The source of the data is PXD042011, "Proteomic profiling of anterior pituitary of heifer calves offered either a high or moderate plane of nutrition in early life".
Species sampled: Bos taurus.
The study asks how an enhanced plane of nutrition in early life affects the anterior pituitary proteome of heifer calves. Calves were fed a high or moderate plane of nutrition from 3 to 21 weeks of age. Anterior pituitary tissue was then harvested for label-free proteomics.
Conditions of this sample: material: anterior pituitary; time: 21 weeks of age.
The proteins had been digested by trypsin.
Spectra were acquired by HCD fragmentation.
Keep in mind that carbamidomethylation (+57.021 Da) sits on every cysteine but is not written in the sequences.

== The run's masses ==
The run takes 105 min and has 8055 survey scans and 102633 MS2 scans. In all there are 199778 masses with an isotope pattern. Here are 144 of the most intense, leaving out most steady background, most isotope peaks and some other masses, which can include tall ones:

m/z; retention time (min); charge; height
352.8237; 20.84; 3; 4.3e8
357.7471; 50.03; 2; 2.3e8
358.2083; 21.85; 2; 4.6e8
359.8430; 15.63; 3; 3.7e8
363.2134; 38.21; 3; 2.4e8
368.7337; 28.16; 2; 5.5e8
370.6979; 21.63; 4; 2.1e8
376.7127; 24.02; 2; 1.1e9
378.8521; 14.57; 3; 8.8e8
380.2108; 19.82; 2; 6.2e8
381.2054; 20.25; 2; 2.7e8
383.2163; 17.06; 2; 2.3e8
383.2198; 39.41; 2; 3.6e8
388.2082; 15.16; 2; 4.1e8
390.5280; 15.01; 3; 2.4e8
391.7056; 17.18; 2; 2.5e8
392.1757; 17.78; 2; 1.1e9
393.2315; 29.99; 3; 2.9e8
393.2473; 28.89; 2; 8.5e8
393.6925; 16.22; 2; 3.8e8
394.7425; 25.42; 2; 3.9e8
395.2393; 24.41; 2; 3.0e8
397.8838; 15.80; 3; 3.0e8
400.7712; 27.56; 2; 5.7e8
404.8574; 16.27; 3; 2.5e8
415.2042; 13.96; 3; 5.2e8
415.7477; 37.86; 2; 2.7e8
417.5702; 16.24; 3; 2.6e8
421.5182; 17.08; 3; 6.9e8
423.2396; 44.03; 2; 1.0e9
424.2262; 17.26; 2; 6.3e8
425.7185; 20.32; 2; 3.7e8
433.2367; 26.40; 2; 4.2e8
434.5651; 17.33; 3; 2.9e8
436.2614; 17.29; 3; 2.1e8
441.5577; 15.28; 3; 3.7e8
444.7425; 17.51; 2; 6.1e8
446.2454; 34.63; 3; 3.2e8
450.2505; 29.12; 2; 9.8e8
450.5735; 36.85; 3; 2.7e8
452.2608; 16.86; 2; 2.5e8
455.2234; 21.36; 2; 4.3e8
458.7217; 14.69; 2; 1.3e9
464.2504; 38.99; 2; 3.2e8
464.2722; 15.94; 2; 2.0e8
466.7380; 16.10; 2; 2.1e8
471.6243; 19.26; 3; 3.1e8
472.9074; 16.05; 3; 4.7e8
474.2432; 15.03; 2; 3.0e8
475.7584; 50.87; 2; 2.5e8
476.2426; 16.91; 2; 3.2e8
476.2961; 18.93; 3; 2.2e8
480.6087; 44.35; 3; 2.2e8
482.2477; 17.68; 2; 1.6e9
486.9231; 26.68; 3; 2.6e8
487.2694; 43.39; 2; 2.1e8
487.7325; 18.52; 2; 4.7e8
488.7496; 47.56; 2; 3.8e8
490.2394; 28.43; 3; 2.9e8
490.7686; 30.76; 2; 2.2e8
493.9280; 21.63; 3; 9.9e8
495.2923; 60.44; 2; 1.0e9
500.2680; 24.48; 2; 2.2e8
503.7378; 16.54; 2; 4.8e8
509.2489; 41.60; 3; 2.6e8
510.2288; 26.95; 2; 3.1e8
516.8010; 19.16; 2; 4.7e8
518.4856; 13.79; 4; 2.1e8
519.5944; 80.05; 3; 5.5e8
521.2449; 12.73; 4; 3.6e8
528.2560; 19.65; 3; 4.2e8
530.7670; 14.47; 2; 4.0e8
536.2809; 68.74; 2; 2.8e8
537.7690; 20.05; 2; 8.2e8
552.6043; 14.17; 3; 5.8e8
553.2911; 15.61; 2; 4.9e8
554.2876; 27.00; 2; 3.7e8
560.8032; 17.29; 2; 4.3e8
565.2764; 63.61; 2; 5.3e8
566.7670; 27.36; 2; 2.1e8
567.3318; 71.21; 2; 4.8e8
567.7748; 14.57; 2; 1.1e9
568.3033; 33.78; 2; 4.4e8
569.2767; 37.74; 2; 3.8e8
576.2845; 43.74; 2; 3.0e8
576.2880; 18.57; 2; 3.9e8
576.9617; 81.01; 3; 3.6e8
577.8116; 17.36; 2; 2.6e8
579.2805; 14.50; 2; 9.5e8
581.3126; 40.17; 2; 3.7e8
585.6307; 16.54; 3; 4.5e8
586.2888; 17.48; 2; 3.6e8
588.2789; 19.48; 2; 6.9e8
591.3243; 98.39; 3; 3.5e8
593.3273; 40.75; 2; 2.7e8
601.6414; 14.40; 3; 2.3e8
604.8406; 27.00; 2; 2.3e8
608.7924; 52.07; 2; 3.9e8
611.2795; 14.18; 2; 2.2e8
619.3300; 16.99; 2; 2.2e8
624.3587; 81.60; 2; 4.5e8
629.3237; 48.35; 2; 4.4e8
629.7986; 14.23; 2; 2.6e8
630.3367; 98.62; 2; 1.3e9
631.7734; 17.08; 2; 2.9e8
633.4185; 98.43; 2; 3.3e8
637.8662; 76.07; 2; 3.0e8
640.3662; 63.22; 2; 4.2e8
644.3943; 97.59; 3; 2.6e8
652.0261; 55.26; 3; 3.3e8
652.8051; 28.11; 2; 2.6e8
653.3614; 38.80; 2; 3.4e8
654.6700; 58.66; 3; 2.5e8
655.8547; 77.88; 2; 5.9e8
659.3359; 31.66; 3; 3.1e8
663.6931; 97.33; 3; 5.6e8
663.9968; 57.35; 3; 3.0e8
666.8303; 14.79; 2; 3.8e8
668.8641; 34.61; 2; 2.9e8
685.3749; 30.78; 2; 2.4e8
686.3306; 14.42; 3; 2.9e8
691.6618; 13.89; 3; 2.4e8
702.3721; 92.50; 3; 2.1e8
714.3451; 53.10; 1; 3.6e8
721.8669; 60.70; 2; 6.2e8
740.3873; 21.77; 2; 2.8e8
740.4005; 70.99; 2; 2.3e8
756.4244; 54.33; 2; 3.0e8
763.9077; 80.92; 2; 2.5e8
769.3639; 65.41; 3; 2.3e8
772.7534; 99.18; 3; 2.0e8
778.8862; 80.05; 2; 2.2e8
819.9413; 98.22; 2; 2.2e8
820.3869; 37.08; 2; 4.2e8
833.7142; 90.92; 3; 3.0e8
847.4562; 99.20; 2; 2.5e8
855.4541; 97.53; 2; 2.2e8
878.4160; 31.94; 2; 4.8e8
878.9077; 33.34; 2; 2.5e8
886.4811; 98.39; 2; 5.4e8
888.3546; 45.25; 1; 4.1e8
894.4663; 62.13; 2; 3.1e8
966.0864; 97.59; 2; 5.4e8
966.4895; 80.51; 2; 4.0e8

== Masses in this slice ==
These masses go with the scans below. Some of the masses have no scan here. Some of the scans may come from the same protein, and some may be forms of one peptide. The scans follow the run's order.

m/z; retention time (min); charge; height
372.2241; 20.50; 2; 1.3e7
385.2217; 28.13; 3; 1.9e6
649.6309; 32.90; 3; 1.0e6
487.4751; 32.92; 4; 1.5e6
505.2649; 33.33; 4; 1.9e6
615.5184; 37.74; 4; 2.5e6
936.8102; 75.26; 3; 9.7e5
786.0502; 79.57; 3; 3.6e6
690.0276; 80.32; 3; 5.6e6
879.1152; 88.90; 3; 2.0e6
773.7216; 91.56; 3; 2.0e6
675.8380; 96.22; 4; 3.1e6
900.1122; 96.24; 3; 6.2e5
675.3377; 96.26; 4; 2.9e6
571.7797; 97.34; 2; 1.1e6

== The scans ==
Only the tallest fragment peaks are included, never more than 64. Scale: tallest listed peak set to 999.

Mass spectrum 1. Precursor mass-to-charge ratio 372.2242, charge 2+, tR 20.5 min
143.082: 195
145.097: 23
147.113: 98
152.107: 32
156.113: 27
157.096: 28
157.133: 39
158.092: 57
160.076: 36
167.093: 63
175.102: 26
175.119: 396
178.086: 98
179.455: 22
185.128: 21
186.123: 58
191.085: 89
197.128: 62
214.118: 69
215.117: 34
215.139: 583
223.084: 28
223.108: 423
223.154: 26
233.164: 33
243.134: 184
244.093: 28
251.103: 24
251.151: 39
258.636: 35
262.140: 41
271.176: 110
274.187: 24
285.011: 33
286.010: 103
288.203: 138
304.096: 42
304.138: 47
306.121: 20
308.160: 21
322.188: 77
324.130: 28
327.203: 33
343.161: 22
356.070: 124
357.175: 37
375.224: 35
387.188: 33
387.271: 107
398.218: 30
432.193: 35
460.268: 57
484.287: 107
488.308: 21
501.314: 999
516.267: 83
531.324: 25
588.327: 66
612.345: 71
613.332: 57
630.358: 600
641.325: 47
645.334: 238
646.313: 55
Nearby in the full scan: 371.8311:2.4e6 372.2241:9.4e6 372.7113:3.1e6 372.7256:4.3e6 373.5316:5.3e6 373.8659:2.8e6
Call: unknown

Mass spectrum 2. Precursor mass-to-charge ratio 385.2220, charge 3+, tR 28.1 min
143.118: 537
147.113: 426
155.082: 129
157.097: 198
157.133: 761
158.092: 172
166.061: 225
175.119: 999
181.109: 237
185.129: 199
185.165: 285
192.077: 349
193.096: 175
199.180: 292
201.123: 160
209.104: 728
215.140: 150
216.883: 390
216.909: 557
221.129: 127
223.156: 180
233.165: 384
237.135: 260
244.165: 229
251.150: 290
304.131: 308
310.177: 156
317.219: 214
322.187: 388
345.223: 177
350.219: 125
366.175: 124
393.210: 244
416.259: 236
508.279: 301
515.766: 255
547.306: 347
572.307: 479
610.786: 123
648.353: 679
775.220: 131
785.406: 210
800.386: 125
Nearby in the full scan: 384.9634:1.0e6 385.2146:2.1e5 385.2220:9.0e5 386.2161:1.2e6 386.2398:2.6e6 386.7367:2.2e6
Call: GVIVHTMAAVR
Confidence in the match: confident
Protein: long-chain-fatty-acid--CoA ligase (ACSL3, F1MEX9)
Peak assignments:
  157.097 b2
  158.092 y1-NH3
  175.119 y1
  304.131 internal-TMA
  345.223 y3
  350.219 internal-IVH
  393.210 y7++
  416.259 y4
  547.306 y5
  648.353 y6
  785.406 y7

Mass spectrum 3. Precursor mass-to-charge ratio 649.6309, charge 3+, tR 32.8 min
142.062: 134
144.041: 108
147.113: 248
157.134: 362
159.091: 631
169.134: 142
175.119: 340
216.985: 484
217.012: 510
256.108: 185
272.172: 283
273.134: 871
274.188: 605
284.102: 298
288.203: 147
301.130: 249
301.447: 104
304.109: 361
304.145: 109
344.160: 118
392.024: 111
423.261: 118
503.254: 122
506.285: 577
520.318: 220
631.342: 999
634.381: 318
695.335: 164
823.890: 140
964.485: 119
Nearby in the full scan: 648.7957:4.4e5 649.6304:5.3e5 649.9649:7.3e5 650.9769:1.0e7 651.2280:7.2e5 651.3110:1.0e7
Call: NWEEGGYFNTDKPHPR
Confidence in the match: probable
Protein: long-chain-fatty-acid--CoA ligase (ACSL3, F1MEX9)
Peak assignments:
  159.091 immonium W
  175.119 y1
  272.172 y2
  273.134 a2
  284.102 b2-NH3
  301.130 b2
  506.285 y4
  634.381 y5
  823.890 y14++
  964.485 y8

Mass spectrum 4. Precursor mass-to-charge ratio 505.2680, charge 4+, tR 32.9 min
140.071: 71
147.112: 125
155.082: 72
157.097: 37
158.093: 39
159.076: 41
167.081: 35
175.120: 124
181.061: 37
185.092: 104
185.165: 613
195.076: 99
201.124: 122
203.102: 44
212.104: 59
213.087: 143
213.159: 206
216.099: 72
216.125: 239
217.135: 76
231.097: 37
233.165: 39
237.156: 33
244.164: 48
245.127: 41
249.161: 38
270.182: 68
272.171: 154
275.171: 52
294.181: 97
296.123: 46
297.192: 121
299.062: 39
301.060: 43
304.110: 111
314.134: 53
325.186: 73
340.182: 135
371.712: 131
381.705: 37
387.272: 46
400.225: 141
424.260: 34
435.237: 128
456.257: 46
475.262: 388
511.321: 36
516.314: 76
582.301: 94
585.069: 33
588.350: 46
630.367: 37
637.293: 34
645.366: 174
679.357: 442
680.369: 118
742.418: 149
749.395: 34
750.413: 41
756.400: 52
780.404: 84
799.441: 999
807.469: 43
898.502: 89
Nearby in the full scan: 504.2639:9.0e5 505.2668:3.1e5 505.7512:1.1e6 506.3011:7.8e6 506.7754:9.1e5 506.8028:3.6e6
Call: unassigned

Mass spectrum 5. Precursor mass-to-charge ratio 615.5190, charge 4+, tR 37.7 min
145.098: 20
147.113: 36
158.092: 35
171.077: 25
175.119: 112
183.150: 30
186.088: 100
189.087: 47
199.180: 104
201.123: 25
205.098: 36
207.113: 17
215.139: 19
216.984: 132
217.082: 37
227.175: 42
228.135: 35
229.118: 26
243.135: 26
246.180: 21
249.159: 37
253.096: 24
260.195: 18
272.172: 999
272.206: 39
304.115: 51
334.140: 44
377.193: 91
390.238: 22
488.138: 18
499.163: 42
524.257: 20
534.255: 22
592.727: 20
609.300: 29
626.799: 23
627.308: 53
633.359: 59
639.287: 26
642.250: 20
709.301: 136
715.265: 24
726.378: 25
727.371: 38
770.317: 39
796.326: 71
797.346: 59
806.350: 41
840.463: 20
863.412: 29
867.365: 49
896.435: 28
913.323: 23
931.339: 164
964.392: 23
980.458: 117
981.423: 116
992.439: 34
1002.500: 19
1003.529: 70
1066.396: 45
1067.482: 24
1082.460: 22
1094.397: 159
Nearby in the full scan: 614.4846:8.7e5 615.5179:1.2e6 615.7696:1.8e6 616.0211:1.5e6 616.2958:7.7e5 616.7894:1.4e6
Call: SENSHSSSDYINASPIMDHDPR
Confidence in the match: confident
Protein: Protein tyrosine phosphatase receptor type N2 (PTPRN2, F1MDF8)
Peak assignments:
  158.092 y1-NH3
  175.119 y1
  186.088 internal-NA
  189.087 a2
  217.082 b2
  228.135 internal-IN
  272.172 y2
  499.163 internal-MDHD
  524.257 y4
  534.255 y9++
  626.799 y11++
  639.287 y5
  642.250 b6
  709.301 internal-PIMDHD
  770.317 y6
  913.323 b9-H2O
  931.339 b9
  980.458 y8
  1067.482 y9
  1094.397 b10
Another precursor seems to contribute: EGKPTNVEEDDPELFK (3+), giving y1 147.113, b6 627.308, y5 633.359, b7 726.378, y7 863.412

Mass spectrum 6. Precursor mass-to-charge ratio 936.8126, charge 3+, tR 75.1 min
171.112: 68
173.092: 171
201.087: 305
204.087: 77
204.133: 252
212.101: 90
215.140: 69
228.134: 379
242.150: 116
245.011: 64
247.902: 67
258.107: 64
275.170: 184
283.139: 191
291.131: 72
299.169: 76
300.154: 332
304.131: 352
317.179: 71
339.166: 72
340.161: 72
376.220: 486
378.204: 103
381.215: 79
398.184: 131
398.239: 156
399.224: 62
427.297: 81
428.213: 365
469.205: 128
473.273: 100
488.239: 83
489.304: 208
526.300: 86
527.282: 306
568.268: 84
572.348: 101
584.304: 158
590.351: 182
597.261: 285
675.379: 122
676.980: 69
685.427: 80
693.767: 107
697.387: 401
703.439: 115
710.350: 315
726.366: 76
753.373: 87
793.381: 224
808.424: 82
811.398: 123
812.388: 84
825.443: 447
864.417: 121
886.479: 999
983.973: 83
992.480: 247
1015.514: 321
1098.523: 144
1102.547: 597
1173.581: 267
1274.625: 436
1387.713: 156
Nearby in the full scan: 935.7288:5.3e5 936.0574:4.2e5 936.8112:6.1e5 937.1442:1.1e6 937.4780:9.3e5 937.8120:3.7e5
Call: AEVQVGLQPGQGEQLTASEPNWLTAGK
Confidence in the match: confident
Protein: Damage-control phosphatase ARMT1 (ARMT1, A3KMX8)
Peak assignments:
  171.112 internal-GL
  173.092 a2
  201.087 b2
  204.133 y2
  212.101 internal-PN
  215.140 internal-LT
  228.134 internal-VQ
  242.150 internal-LQ
  258.107 internal-EQ
  275.170 y3
  283.139 internal-QPG
  299.169 internal-GLQ
  300.154 b3
  340.161 internal-PGQG
  376.220 y4
  398.184 internal-PNW
  398.239 internal-QVGL
  428.213 b4
  469.205 internal-PGQGE
  489.304 y5
  527.282 b5
  584.304 b6
  597.261 internal-PGQGEQ
  675.379 y6
  697.387 b7
  808.424 b8-NH3
  825.443 b8
  886.479 y8
  983.973 y19-NH3++
  992.480 y19++
  1015.514 y9
  1102.547 y10
  1173.581 y11
  1274.625 y12
  1387.713 y13

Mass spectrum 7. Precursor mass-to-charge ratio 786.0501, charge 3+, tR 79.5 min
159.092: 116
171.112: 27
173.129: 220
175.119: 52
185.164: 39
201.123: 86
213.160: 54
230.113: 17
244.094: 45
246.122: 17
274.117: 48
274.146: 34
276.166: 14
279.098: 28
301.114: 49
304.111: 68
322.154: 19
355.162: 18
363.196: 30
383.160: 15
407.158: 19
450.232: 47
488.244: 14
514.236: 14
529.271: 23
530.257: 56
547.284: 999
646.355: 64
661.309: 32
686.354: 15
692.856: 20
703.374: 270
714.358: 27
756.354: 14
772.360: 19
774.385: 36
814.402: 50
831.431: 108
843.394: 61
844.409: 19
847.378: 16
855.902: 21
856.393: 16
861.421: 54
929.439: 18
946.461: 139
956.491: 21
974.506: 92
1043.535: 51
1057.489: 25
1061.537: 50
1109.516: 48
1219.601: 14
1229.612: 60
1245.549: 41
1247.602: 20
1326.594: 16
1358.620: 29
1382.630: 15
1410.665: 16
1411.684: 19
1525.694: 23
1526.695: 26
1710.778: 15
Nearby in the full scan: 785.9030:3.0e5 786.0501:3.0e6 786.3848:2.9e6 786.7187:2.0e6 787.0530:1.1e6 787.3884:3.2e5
Call: TVTQFHFLSWYDQGVPSSTR
Confidence in the match: confident
Protein: Protein tyrosine phosphatase receptor type N2 (PTPRN2, F1MDF8)
Peak assignments:
  159.092 immonium W
  173.129 a2
  175.119 y1
  201.123 b2
  230.113 internal-TQ
  244.094 internal-DQ
  246.122 internal-SW-CO
  274.117 internal-SW
  274.146 y5++
  276.166 y2
  279.098 internal-YD
  301.114 internal-DQG
  363.196 y3
  407.158 internal-YDQ
  450.232 y4
  529.271 y5-H2O
  530.257 y5-NH3
  547.284 y5
  646.355 y6
  686.354 y7-NH3
  703.374 y7
  714.358 b6
  814.402 y8-NH3
  831.431 y8
  844.409 b7-NH3
  847.378 b14-NH3++
  855.902 b14++
  861.421 b7
  929.439 y9-NH3
  946.461 y9
  956.491 b8-H2O
  974.506 b8
  1043.535 b9-H2O
  1061.537 b9
  1109.516 y10
  1229.612 b10-H2O
  1247.602 b10
  1382.630 y12
  1410.665 b11
  1525.694 b12
  1526.695 b12 isotope
  1710.778 b14

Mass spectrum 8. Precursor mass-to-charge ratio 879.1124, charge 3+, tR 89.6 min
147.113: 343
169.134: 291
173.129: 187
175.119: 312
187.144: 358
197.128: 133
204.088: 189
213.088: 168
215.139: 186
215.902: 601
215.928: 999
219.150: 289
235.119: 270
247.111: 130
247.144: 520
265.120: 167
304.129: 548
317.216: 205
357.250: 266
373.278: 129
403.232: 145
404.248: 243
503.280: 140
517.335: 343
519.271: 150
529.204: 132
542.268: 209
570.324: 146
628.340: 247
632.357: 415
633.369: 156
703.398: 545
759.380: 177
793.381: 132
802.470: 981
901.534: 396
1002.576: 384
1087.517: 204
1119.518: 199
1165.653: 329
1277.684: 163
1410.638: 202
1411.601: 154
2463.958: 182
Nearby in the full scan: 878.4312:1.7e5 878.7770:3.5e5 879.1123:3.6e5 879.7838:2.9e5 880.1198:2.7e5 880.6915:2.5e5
Call: no peptide assigned
Some peaks fit a peptide that may have been co-isolated: TILHYMGTSTFSEYTVVADISVAK (3+), giving y1 147.113, b2 215.139, y3 317.216, y4 404.248, y5 517.335, y6 632.357, y7 703.398, y8 802.470, y9 901.534, y11 1165.653

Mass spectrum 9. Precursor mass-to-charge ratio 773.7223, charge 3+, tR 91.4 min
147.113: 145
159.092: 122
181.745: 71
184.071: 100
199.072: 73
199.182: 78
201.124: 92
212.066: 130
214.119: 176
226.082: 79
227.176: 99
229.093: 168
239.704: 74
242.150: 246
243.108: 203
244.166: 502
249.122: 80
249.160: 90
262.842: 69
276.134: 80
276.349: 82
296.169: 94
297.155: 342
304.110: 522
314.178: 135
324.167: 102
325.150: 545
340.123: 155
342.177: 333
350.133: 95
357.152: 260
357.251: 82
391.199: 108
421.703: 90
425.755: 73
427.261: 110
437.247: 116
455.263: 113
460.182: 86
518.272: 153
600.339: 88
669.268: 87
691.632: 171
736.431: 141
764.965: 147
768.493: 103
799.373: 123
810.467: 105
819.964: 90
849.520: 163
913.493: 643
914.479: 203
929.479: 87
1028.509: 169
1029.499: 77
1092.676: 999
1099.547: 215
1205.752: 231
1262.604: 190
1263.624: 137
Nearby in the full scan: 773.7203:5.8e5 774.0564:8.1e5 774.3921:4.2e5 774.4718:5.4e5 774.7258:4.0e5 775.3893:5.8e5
Call: NNQFQALLQYADPLNAHYAK
Confidence in the match: probable
Protein: Polypyrimidine tract-binding protein 3 (LOC534155, A0AAA9T1Y3)
Peak assignments:
  147.113 y1
  201.124 y2-NH3
  212.066 b2-NH3
  229.093 b2
  340.123 b3-NH3
  350.133 internal-YAD
  357.152 b3
  518.272 y4
  799.373 b7-NH3
  913.493 y8
  929.479 b8
  1028.509 y9
  1099.547 y10
  1262.604 y11

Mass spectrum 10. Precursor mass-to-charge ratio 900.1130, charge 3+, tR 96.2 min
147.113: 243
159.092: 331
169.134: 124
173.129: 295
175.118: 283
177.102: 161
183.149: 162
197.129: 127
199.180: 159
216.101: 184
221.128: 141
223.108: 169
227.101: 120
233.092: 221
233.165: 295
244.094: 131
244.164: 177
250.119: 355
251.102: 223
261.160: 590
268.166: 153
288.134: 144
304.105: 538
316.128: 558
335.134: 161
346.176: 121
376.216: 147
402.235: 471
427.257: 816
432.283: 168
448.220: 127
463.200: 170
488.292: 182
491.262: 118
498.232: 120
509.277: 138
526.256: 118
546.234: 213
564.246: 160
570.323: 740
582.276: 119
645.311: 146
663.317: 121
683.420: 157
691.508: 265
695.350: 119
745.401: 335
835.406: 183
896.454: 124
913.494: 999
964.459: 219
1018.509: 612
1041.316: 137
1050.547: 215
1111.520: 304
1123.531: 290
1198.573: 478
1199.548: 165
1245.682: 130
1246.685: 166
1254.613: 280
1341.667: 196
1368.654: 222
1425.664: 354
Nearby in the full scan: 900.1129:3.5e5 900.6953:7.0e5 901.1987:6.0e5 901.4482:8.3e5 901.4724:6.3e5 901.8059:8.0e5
Call: WEFTVPFHEALSGFHPAPLCSIR
Confidence in the match: probable
Protein: Damage-control phosphatase ARMT1 (ARMT1, A3KMX8)
Peak assignments:
  159.092 immonium W
  175.118 y1
  288.134 a2
  316.128 b2
  463.200 b3
  546.234 b4-H2O
  564.246 b4
  645.311 b5-H2O
  663.317 b5
  695.350 internal-PFHEAL
  745.401 y6
  896.454 y16++
  913.494 y8
  1018.509 y18++
  1050.547 y9
  1341.667 y12

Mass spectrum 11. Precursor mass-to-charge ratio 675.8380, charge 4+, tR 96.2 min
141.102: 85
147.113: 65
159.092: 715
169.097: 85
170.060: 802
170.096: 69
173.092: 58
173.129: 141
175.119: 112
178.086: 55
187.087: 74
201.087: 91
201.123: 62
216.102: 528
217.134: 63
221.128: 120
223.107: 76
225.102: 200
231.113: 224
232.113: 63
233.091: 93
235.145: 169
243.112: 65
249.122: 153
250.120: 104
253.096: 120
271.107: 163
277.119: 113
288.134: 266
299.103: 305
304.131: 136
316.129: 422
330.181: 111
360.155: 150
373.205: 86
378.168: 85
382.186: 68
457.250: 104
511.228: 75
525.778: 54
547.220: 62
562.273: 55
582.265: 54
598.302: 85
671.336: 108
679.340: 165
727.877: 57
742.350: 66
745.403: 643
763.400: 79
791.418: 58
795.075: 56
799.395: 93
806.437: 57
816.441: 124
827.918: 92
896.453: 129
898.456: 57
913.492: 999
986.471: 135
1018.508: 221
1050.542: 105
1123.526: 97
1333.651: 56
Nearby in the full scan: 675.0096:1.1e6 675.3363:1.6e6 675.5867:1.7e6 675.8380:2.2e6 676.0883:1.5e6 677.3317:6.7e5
Call: WEFTVPFHEALSGFHPAPLCSIR picked at isotope +2
Confidence in the match: confident
Protein: Damage-control phosphatase ARMT1 (ARMT1, A3KMX8)
Peak assignments:
  141.102 internal-PA-CO
  159.092 immonium W
  169.097 internal-PA
  173.092 internal-EA-CO
  173.129 internal-TV-CO
  175.119 y1
  201.087 internal-EA
  201.123 internal-TV
  221.128 internal-FT-CO
  231.113 internal-FT-H2O
  249.122 internal-FT
  277.119 internal-EF
  288.134 a2
  316.129 b2
  360.155 internal-EFT-H2O
  373.205 y6++
  378.168 internal-EFT
  382.186 internal-PFH
  457.250 y8++
  511.228 internal-PFHE
  525.778 y9++
  582.265 internal-PFHEA
  671.336 y12++
  679.340 b11++
  727.877 y13++
  742.350 b6-H2O
  745.403 y6
  763.400 y14++
  795.075 y21+++
  816.441 y7
  827.918 y15++
  896.453 y16++
  913.492 y8
  1018.508 y18++
  1050.542 y9

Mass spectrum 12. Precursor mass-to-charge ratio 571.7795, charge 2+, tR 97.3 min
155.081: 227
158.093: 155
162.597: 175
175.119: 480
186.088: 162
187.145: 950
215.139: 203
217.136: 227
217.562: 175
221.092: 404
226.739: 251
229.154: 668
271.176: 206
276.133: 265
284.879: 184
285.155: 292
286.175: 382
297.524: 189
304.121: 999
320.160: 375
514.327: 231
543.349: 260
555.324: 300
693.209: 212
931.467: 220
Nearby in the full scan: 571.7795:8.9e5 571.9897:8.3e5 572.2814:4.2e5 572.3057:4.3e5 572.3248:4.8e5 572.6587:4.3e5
Call: YGVFQFDGPL
Confidence in the match: probable
Protein: Damage-control phosphatase ARMT1 (ARMT1, A3KMX8)
Peak assignments:
  221.092 b2
  229.154 y2
  286.175 y3
  320.160 b3

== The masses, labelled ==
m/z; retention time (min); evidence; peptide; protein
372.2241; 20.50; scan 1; unknown; -
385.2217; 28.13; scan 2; GVIVHTMAAVR; ACSL3
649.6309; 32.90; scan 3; NWEEGGYFNTDKPHPR; ACSL3
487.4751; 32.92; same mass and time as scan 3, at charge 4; NWEEGGYFNTDKPHPR; ACSL3
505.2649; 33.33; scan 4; unknown; -
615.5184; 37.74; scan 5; SENSHSSSDYINASPIMDHDPR; PTPRN2
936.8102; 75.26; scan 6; AEVQVGLQPGQGEQLTASEPNWLTAGK; ARMT1
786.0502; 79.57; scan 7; TVTQFHFLSWYDQGVPSSTR; PTPRN2
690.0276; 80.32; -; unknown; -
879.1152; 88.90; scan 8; unknown; -
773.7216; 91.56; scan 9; NNQFQALLQYADPLNAHYAK; Polypyrimidine tract-binding protein 3 (A0AAA9T1Y3)
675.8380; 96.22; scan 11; WEFTVPFHEALSGFHPAPLCSIR picked at isotope +2; ARMT1
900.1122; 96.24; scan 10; WEFTVPFHEALSGFHPAPLCSIR; ARMT1
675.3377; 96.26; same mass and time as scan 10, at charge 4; WEFTVPFHEALSGFHPAPLCSIR; ARMT1
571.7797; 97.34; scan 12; YGVFQFDGPL; ARMT1

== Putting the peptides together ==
- Scans 2 and 3: 2 peptides of long-chain-fatty-acid--CoA ligase (ACSL3, F1MEX9). These scans cover residues 250-260 and 510-525 of its 720 residues.
- Scans 5 and 7: 2 peptides of Protein tyrosine phosphatase receptor type N2 (PTPRN2, F1MDF8). These scans cover residues 774-795 and 885-904 of its 998 residues.
- Scans 6, 10, 11 and 12: 3 peptides of Damage-control phosphatase ARMT1 (ARMT1, A3KMX8). These scans cover residues 379-401 and 405-441 of its 441 residues.